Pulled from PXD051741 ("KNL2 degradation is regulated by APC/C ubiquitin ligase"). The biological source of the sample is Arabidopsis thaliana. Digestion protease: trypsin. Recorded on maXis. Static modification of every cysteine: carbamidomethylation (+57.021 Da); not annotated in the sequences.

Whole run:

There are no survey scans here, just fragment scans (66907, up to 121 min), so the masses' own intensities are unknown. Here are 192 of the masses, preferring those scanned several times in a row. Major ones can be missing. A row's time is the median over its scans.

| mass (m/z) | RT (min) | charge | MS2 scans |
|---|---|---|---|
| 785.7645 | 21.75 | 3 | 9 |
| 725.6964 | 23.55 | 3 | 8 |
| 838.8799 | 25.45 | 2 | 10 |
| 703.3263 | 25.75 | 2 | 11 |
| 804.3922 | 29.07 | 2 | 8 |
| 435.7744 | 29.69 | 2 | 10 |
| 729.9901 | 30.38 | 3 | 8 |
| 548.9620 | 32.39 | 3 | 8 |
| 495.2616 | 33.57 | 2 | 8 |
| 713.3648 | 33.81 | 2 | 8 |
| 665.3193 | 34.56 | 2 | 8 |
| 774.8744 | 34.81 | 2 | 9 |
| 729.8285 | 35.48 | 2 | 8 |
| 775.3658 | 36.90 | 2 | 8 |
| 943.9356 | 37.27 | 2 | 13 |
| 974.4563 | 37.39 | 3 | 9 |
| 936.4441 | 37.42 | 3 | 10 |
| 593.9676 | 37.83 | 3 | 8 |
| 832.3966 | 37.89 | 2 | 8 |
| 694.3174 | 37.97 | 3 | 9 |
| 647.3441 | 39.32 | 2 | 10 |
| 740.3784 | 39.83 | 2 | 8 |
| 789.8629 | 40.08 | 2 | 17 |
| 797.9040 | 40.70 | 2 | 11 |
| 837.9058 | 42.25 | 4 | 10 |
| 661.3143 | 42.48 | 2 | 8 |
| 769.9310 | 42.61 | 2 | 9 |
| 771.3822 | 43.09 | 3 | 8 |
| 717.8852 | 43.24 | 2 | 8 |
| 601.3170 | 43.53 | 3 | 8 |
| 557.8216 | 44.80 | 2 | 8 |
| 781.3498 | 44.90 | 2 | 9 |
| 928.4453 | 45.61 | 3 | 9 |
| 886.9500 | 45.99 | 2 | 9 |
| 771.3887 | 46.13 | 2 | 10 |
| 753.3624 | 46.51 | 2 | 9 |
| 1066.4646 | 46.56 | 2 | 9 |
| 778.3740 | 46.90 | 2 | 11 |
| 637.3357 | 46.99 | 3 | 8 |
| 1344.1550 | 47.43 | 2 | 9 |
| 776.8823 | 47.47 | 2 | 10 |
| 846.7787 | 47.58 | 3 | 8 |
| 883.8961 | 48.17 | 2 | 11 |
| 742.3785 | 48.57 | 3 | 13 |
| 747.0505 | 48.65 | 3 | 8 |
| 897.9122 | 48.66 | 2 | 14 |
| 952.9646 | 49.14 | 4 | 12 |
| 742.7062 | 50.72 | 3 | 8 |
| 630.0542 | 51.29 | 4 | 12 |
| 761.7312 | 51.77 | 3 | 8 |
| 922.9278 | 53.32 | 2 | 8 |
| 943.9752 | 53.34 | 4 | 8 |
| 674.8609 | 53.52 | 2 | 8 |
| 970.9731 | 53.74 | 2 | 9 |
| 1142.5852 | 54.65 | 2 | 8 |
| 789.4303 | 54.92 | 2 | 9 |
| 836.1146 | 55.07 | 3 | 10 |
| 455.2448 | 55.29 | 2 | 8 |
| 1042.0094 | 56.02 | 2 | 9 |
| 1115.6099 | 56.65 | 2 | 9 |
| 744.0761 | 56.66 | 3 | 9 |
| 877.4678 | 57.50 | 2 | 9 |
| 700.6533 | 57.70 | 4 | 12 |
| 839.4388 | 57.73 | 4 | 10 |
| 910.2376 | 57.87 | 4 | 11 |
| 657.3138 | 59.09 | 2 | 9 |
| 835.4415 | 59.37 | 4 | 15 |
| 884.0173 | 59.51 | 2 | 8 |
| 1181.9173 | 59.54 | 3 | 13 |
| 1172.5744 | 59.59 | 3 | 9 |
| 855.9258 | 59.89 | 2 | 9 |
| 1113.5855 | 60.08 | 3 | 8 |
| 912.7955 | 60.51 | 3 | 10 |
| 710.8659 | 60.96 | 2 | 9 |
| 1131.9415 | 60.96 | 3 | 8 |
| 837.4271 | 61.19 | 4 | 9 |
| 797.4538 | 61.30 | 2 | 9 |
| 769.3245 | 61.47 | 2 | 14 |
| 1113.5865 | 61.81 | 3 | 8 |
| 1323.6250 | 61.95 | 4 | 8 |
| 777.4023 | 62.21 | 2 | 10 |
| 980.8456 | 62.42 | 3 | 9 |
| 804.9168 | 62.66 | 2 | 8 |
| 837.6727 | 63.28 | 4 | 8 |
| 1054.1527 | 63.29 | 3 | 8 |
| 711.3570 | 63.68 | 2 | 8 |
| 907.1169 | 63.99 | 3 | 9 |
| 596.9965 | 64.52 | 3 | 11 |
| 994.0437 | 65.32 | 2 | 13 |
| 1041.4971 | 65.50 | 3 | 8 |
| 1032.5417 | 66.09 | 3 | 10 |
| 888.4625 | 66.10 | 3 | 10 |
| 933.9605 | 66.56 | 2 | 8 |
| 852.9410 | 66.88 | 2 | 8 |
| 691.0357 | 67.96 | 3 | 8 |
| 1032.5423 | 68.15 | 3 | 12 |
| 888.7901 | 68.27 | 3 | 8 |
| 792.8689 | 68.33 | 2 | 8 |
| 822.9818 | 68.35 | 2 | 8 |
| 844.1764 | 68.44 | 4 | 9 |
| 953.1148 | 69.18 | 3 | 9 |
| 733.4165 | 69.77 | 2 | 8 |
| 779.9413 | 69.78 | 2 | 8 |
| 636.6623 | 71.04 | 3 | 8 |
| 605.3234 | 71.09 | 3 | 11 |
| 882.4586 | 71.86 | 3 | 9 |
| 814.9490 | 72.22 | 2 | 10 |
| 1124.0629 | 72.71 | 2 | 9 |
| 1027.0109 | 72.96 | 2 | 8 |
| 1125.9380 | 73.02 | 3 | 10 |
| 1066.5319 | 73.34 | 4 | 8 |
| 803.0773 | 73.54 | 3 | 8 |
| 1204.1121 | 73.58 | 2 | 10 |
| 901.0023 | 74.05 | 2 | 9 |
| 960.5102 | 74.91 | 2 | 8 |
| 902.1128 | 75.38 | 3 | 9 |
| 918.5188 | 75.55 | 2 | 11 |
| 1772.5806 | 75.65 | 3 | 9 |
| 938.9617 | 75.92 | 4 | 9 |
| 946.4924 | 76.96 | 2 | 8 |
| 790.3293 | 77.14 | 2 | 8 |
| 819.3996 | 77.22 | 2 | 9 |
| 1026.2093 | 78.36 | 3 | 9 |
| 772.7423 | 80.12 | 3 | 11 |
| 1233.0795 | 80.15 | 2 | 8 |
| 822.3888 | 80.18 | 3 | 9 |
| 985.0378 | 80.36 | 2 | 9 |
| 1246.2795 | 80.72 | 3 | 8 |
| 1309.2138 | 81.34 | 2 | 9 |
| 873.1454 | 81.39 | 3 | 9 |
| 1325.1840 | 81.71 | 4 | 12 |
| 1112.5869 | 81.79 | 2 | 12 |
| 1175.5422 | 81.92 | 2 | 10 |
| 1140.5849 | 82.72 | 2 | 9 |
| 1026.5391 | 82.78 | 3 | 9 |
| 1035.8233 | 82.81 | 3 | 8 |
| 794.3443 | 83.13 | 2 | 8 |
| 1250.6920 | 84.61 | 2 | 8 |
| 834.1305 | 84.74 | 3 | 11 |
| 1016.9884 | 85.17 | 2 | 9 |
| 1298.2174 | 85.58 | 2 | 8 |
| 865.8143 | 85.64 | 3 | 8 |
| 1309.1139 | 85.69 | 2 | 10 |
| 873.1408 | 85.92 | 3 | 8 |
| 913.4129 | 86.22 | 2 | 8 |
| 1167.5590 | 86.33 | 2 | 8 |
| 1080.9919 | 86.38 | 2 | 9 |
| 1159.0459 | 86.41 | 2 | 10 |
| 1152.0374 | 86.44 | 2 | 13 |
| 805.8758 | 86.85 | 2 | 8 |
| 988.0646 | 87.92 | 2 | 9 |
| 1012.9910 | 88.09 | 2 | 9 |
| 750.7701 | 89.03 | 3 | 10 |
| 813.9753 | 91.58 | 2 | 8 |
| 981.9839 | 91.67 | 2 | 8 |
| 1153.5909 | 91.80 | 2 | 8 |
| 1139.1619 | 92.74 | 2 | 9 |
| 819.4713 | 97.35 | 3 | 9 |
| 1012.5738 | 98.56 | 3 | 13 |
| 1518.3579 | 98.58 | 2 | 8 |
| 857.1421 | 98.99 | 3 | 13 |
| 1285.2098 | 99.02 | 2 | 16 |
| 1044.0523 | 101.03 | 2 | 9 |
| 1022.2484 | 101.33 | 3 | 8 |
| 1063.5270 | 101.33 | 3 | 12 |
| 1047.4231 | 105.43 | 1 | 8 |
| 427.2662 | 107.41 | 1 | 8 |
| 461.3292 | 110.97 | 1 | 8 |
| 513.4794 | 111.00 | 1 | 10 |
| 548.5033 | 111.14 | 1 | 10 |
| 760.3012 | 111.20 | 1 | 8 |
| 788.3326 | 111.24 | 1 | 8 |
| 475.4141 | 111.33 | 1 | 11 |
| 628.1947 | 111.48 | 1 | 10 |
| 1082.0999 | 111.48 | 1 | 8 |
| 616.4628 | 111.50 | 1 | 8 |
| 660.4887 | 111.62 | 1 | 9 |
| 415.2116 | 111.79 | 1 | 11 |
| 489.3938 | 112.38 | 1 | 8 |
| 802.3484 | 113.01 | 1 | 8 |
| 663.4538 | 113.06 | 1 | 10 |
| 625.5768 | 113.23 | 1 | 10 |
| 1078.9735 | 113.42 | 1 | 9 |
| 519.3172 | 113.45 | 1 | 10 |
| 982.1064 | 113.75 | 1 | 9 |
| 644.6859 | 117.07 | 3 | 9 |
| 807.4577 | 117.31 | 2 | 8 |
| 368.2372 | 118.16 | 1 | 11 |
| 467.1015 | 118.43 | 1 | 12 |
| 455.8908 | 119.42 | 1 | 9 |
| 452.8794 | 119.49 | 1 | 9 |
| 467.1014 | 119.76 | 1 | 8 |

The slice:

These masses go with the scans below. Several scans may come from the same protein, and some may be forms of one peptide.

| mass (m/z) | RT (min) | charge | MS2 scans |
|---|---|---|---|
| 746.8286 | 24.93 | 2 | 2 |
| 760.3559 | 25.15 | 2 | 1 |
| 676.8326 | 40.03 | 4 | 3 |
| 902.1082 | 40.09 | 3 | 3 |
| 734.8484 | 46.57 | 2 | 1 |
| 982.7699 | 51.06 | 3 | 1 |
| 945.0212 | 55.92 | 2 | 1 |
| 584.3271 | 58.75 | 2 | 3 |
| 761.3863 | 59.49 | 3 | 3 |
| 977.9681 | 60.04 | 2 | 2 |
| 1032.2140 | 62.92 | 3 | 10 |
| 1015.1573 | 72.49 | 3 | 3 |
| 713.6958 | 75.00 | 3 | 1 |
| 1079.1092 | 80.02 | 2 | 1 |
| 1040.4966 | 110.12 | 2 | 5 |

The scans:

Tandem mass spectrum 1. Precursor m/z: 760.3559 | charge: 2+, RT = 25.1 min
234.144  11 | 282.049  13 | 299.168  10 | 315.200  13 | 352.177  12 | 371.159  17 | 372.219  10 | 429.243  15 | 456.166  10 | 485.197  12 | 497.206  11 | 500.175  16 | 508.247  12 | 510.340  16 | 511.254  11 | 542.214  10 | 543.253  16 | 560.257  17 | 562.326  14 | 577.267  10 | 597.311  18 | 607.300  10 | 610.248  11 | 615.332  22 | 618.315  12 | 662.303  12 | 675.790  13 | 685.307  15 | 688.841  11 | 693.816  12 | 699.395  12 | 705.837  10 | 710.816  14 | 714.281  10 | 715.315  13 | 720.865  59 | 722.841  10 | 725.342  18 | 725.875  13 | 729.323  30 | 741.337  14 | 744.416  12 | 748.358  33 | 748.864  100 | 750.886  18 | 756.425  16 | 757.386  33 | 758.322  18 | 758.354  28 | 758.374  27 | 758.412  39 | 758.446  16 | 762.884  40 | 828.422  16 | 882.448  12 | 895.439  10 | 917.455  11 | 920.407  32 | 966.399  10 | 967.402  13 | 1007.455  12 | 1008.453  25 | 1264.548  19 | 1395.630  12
Identified fragments: 234.144 (y2); 610.248 (y5); 710.816 (y15++); 920.407 (y9); 1007.455 (y10); 1264.548 (y13)
Shortlist: {"VGVGAESPAAATDCSK": 0.90}
From: Dentin sialophosphoprotein-like protein (T5N23_120, Q9M1S4)

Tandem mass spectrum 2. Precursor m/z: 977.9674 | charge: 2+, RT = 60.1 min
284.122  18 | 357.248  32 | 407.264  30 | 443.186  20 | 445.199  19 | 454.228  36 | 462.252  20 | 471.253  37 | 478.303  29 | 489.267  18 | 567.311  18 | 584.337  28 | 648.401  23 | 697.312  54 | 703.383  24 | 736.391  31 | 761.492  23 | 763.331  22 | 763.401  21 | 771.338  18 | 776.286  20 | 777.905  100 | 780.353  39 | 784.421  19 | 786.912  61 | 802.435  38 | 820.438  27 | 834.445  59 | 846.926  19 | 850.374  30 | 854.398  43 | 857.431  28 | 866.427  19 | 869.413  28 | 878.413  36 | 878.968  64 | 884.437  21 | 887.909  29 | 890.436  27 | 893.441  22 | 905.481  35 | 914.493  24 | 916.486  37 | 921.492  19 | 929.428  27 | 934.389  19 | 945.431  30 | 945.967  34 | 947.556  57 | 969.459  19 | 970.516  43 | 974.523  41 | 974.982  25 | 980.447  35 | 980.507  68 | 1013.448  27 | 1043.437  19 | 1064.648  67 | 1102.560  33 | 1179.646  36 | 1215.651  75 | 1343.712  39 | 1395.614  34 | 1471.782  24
Identified fragments: 407.264 (y3); 443.186 (b4); 478.303 (y4); 648.401 (y6); 761.492 (y7); 776.286 (b7); 869.413 (y16-H2O++); 878.413 (y16++); 945.967 (p-CH4SO++); 947.556 (y9); 969.459 (p-NH3++); 1179.646 (y11)
Shortlist: {"AQQDM[Oxidation]GETMGELGLAFIK": 0.90}
From: Sorting nexin 2A (SNX2A, Q8L5Z7) (or a close relative)

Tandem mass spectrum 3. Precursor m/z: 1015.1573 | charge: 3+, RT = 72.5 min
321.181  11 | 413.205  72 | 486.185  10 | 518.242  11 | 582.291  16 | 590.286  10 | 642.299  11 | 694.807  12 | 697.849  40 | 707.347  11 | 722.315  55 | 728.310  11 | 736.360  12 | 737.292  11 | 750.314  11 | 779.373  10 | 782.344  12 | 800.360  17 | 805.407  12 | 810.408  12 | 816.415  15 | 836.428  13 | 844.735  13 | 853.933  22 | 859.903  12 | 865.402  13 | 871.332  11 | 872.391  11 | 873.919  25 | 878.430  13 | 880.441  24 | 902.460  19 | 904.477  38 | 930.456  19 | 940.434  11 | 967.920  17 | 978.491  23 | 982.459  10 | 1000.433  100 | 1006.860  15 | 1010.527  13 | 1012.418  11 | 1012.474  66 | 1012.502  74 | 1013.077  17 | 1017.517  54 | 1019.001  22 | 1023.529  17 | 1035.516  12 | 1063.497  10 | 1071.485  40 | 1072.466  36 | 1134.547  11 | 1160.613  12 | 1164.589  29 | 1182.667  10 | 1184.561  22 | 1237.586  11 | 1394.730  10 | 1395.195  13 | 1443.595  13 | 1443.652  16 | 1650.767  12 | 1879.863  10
Identified fragments: 413.205 (b4); 486.185 (PADSD internal); 697.849 (y12++); 805.407 (b8); 904.477 (b9); 940.434 (y17++); 1000.433 (y8); 1071.485 (y9); 1164.589 (b11); 1184.561 (y10); 1879.863 (y17)
Shortlist: {"DPLSPPPTVM[Oxidation]IPADSDPLLAPSSYEDFR": 0.90}
From: Sorting nexin 2A (SNX2A, Q8L5Z7)

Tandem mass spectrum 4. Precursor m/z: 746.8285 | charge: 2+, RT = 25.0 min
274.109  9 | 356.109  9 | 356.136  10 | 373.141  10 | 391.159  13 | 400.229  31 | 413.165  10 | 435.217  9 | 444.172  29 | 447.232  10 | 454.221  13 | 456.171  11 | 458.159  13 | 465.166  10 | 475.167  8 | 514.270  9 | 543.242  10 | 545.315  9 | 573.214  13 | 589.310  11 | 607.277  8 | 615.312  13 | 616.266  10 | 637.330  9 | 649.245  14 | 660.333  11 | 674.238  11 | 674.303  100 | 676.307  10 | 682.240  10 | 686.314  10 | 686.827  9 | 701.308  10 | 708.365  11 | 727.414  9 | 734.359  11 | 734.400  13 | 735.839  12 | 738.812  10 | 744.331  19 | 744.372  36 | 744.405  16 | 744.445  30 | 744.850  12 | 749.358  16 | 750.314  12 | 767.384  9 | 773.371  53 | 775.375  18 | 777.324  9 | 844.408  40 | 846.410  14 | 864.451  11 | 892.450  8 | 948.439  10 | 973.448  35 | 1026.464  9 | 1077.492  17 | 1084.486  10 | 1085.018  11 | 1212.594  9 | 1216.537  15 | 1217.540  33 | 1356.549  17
Identified fragments: 391.159 (b3); 400.229 (y3); 444.172 (NEEA internal); 514.270 (y4); 543.242 (y9-NH3++); 649.245 (b5); 674.303 (y5); 773.371 (y6); 844.408 (y7); 973.448 (y8); 1084.486 (y9-H2O); 1216.537 (y10)
Shortlist: {"FENEEAVCNPQR": 0.99}
From: Sorting nexin 2A (SNX2A, Q8L5Z7)

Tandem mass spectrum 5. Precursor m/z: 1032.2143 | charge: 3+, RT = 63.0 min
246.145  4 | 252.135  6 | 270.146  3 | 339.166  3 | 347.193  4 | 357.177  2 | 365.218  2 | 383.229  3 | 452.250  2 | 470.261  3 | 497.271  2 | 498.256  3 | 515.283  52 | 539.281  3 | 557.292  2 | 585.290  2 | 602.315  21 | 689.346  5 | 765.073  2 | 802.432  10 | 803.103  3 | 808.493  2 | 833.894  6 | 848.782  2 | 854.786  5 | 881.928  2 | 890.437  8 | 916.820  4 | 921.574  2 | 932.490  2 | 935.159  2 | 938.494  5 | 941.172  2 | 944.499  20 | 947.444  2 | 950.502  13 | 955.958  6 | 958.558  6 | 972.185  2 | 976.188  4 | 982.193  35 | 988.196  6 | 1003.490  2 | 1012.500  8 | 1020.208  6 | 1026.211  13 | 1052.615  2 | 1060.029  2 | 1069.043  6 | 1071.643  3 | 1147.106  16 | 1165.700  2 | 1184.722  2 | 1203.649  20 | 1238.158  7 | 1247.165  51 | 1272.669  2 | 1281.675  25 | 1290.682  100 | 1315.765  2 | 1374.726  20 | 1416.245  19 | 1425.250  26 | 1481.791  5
Identified fragments: none made
Shortlist: no reliable match

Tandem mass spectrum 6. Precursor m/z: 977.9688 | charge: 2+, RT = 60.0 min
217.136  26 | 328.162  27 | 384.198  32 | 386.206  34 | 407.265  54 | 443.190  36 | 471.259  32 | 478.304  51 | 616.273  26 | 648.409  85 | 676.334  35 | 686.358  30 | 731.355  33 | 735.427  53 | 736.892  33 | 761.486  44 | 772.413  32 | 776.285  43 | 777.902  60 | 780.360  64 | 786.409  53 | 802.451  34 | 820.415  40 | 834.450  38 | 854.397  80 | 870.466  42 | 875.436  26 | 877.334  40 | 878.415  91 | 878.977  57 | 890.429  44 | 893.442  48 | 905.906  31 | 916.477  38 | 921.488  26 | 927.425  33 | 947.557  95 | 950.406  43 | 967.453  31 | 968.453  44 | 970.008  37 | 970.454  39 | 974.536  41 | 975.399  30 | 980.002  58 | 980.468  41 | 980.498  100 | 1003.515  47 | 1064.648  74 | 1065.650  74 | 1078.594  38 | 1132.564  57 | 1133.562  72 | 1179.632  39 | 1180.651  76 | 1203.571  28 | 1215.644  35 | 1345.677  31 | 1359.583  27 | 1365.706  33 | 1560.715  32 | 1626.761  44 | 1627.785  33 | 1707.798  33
The same precursor as scan 2 and at about the same time. Shared peaks include scan 2's b7, y3, y4, y6, y7, y9, y11 and y16++.
Identified fragments: 328.162 (b3); 407.265 (y3); 443.190 (b4); 478.304 (y4); 648.409 (y6); 761.486 (y7); 776.285 (b7); 877.334 (b8); 878.415 (y16++); 947.557 (y9); 1078.594 (y10); 1179.632 (y11); 1365.706 (y13); 1627.785 (y15)
Shortlist: {"AQQDM[Oxidation]GETMGELGLAFIK": 0.99}
From: Sorting nexin 2A (SNX2A, Q8L5Z7) (or a close relative)

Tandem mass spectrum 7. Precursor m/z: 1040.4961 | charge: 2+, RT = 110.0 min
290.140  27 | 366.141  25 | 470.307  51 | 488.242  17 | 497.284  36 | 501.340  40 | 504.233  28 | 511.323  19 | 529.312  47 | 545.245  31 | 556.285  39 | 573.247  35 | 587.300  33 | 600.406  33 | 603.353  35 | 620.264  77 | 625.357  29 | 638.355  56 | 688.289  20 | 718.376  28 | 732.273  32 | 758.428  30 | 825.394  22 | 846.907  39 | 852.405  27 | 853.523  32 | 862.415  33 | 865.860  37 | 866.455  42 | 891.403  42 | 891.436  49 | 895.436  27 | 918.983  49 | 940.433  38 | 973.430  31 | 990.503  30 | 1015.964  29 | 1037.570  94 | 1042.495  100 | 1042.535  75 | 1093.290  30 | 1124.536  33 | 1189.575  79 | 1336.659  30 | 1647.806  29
Identified fragments: none made
Shortlist: unassigned

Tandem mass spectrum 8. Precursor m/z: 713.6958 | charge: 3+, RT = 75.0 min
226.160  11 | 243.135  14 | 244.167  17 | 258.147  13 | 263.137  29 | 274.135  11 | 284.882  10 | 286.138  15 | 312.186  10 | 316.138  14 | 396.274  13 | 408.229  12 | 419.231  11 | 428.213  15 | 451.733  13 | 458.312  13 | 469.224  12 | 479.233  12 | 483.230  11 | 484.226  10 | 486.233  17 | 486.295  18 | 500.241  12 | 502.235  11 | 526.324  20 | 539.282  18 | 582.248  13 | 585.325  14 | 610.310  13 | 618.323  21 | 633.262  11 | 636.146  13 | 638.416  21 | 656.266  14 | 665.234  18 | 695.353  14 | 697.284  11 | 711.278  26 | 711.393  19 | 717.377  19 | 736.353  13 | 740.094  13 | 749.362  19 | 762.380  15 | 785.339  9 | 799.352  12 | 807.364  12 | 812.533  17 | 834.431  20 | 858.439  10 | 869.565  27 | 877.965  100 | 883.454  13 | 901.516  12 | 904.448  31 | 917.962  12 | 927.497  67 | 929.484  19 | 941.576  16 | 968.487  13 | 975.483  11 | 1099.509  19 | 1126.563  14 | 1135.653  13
Identified fragments: none made
Shortlist: not identified

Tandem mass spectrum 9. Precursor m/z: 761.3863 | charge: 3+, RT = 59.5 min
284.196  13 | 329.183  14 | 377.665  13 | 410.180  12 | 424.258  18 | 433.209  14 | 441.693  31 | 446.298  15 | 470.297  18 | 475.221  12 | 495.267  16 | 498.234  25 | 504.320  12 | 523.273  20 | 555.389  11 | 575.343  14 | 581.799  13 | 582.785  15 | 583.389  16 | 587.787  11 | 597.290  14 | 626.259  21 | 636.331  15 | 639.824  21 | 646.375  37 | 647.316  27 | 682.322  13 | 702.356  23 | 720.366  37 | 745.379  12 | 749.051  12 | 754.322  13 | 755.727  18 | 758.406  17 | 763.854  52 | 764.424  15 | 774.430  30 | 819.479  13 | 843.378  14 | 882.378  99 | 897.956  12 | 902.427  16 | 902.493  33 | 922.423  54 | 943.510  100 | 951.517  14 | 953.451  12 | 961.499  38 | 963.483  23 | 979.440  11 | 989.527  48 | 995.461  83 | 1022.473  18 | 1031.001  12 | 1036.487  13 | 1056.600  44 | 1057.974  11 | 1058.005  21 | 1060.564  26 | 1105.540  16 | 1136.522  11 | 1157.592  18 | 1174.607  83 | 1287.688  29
Identified fragments: 377.665 (b6++); 441.693 (b7++); 446.298 (y4); 495.267 (y9++); 498.234 (b8++); 575.343 (y5); 626.259 (b5); 646.375 (y6); 647.316 (b11++); 682.322 (b12-NH3++); 754.322 (b6); 774.430 (y7); 882.378 (b7); 902.493 (y8); 989.527 (y9); 995.461 (b8); 1060.564 (y10); 1174.607 (y11); 1287.688 (y12)
Shortlist: {"MHDLEQQIINASQQAESLVK": 0.99}
From: Sorting nexin 2A (SNX2A, Q8L5Z7)

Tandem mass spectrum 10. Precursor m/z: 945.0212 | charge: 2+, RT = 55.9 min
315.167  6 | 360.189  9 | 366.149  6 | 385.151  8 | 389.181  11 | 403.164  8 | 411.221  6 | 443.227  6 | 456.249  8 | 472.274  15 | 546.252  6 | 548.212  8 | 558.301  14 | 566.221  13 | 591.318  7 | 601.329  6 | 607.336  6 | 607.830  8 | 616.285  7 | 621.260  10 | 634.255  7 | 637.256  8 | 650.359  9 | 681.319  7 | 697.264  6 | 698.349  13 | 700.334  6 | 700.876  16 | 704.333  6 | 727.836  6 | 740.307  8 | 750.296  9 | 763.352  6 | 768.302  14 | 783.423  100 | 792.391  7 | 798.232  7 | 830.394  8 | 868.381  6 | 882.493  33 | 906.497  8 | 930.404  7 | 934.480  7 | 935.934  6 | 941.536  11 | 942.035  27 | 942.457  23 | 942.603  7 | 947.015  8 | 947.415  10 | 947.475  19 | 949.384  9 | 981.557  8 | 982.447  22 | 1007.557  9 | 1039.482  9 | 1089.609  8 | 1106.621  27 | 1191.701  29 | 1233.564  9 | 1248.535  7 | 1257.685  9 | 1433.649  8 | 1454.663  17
Identified fragments: 456.249 (b4); 681.319 (b6-NH3); 698.349 (b6); 783.423 (y7); 882.493 (y8); 981.557 (y9); 1007.557 (b9); 1089.609 (b10-NH3); 1106.621 (b10); 1191.701 (y11)
Shortlist: {"LNLDQNPLVVPPDEVVK": 0.90}
From: Plant intracellular Ras-group-related LRR protein 1 (PIRL1, Q9FFJ3)

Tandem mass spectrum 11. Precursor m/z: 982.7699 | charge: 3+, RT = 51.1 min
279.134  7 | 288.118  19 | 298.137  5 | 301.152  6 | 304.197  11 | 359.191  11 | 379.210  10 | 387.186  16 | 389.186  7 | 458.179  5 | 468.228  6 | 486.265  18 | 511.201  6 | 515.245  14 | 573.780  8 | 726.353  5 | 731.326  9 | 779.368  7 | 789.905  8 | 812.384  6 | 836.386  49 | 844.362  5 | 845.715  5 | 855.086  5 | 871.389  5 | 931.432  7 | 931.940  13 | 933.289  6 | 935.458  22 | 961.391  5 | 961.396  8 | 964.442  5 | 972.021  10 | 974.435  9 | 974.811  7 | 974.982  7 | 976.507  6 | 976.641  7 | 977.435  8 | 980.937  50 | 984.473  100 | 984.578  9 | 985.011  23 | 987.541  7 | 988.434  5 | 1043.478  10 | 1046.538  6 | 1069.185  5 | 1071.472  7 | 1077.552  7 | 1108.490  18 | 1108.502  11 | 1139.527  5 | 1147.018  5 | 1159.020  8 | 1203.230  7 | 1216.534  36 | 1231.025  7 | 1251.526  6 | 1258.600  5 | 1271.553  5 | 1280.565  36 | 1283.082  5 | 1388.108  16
Identified fragments: 288.118 (b3); 301.152 (y5++); 359.191 (a4); 387.186 (b4); 486.265 (y4); 515.245 (b5); 731.326 (b7); 844.362 (b8-H2O); 977.435 (y17-H2O++); 1108.490 (y19++); 1159.020 (y20++); 1216.534 (y21++); 1231.025 (b22++); 1271.553 (y22-H2O++); 1280.565 (y22++)
Shortlist: {"TADVQDTMIEEDDITHEAPSFDPNQK": 0.90}
From: Dentin sialophosphoprotein-like protein (T5N23_120, Q9M1S4)

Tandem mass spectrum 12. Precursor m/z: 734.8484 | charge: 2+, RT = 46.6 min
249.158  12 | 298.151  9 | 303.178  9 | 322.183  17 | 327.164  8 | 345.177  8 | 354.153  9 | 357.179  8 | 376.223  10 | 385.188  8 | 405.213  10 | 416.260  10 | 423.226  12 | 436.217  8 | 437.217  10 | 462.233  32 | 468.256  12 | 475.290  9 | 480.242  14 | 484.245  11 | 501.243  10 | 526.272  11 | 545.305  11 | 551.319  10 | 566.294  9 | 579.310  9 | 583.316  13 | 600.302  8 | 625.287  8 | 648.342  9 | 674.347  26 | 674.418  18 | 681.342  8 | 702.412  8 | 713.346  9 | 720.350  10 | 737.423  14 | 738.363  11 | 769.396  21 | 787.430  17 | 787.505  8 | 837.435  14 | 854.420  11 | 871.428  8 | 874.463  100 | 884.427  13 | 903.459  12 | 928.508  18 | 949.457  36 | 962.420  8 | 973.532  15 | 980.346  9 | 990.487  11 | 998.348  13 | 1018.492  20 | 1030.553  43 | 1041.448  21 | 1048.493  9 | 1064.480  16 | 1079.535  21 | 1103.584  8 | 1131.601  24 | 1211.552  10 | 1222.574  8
Identified fragments: 249.158 (a2); 322.183 (y2); 405.213 (b3); 437.217 (y3); 720.350 (y6-H2O); 738.363 (y6); 884.427 (b8-NH3); 949.457 (y8); 1064.480 (y9)
Shortlist: {"YIQDPNAVMDFR": 0.75}
From: Protein PLASTID TRANSCRIPTIONALLY ACTIVE 12, chloroplastic (PTAC12, F4IHY7), if the peptide is right

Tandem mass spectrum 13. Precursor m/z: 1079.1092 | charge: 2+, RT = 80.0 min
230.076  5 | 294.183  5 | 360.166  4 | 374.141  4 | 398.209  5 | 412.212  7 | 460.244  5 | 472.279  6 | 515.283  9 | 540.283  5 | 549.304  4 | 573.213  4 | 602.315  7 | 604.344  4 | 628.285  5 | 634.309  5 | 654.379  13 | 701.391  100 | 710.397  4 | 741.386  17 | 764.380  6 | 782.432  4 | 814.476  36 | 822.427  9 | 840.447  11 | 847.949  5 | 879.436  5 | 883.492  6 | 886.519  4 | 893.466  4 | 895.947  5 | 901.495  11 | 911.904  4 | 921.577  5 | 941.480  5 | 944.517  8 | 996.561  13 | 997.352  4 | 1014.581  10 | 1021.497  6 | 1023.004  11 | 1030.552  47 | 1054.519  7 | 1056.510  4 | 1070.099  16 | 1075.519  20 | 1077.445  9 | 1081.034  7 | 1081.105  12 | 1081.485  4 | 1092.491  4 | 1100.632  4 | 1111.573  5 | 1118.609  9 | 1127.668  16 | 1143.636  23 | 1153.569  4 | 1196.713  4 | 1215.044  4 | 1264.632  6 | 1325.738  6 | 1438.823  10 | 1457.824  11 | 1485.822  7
Identified fragments: 472.279 (b5); 604.344 (y5); 654.379 (b7-H2O); 701.391 (y6); 782.432 (b8-H2O); 814.476 (y7); 883.492 (b9-H2O); 901.495 (b9); 996.561 (b10-H2O); 1014.581 (b10); 1030.552 (y9); 1070.099 (p-H2O++); 1127.668 (b11); 1143.636 (y10); 1325.738 (b13-H2O); 1438.823 (b14-H2O); 1485.822 (y13)
Shortlist: {"SSALLTVQTLLSELPSLQTR": 0.90}
From: Sorting nexin 2A (SNX2A, Q8L5Z7)

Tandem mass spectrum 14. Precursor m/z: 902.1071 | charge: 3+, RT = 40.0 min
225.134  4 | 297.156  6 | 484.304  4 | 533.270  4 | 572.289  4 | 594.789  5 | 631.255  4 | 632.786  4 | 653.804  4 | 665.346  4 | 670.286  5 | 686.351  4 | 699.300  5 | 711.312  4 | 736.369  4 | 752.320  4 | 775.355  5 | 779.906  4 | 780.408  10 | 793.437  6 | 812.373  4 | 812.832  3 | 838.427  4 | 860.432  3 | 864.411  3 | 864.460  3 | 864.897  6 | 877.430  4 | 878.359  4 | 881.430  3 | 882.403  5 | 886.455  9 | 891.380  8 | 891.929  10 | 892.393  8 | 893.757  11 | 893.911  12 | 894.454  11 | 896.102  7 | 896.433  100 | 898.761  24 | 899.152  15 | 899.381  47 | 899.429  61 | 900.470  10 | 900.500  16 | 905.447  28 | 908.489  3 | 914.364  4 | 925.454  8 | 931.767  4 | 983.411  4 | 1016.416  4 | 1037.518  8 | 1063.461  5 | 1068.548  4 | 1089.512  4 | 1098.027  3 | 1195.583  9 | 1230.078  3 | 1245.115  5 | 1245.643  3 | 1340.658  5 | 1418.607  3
Identified fragments: 297.156 (b3-H2O); 665.346 (y5); 779.906 (y13++); 896.102 (p-H2O+++); 896.433 (p-NH3+++); 914.364 (b9-NH3); 1037.518 (y8); 1195.583 (y21++); 1245.115 (y22++)
Shortlist: {"QSVSNDWGGSKPPVVEEDKEFLEK": 0.90}
From: Sorting nexin 2A (SNX2A, Q8L5Z7) (or a close relative)

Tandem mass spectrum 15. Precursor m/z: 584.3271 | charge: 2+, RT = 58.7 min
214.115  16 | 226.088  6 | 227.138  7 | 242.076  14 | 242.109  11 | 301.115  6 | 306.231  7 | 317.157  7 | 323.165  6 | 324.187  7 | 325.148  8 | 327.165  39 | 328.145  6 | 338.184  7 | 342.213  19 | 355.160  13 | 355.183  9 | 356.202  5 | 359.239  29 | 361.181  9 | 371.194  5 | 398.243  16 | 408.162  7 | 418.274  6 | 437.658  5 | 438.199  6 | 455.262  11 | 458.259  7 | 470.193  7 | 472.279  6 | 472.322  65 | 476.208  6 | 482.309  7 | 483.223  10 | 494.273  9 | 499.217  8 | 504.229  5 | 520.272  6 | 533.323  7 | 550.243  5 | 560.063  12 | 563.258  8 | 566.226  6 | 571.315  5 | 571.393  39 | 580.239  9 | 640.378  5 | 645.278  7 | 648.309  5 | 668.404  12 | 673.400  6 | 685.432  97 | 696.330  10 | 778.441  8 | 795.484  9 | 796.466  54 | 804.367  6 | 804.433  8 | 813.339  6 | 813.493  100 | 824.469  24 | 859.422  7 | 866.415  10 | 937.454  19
Identified fragments: none made
Shortlist: no confident match

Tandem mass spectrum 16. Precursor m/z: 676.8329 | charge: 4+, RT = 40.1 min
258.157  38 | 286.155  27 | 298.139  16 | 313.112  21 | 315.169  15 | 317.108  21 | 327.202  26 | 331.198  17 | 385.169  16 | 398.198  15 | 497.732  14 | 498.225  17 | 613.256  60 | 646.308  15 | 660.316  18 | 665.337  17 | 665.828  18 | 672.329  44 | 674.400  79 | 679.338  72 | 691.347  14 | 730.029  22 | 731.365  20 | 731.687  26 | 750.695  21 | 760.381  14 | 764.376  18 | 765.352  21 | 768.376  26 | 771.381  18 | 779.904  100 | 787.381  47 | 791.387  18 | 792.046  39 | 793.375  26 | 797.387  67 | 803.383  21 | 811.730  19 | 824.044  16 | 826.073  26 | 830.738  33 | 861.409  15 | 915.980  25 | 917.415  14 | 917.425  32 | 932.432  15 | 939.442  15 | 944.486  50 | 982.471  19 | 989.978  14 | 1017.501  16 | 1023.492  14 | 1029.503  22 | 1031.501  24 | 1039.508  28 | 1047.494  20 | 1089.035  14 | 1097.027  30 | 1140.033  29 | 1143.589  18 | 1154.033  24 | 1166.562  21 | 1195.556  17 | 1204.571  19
Identified fragments: 298.139 (b3-NH3); 315.169 (b3); 317.108 (SND internal); 385.169 (b4-NH3); 498.225 (b5-H2O); 613.256 (b6-H2O); 665.337 (y5); 672.329 (p-H2O++++); 731.365 (y12++); 768.376 (y20+++); 771.381 (y13-NH3++); 779.904 (y13++); 797.387 (y21+++); 915.980 (y16++); 944.486 (y17++); 1166.562 (y9); 1195.556 (y21++)
Shortlist: {"QSVSNDWGGSKPPVVEEDKEFLEK": 0.90}
From: Sorting nexin 2A (SNX2A, Q8L5Z7) (or a close relative)

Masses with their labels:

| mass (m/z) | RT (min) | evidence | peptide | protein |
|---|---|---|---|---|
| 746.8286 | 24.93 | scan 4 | FENEEAVCNPQR | SNX2A |
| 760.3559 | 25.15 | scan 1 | VGVGAESPAAATDCSK | Dentin sialophosphoprotein-like protein (Q9M1S4) |
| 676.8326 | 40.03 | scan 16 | QSVSNDWGGSKPPVVEEDKEFLEK | SNX2A (or a close relative) |
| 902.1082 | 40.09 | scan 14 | QSVSNDWGGSKPPVVEEDKEFLEK | SNX2A (or a close relative) |
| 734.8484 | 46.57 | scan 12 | YIQDPNAVMDFR (uncertain) | PTAC12, if the peptide is right |
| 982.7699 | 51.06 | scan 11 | TADVQDTMIEEDDITHEAPSFDPNQK | Dentin sialophosphoprotein-like protein (Q9M1S4) |
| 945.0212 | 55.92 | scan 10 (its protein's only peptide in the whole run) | LNLDQNPLVVPPDEVVK | PIRL1 (rests on one peptide) |
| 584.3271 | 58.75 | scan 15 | unassigned | - |
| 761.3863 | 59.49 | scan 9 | MHDLEQQIINASQQAESLVK | SNX2A |
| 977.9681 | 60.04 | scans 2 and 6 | AQQDM[Oxidation]GETMGELGLAFIK | SNX2A (or a close relative) |
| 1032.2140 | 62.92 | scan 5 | unassigned | - |
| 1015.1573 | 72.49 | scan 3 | DPLSPPPTVM[Oxidation]IPADSDPLLAPSSYEDFR | SNX2A |
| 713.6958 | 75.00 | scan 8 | unassigned | - |
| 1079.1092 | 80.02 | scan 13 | SSALLTVQTLLSELPSLQTR | SNX2A |
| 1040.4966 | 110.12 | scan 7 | unassigned | - |

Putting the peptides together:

- Scans 1 and 11: 2 peptides of Dentin sialophosphoprotein-like protein (T5N23_120, Q9M1S4). These scans cover residues 394-409 and 434-459 of its 792 residues.
- Scans 2, 3, 4, 6, 9, 13, 14 and 16: 6 peptides of Sorting nexin 2A (SNX2A, Q8L5Z7). These scans cover residues 62-89, 333-356, 360-397, 401-412 and 464-483 of its 587 residues. 2 of the peptides could also come from a close relative.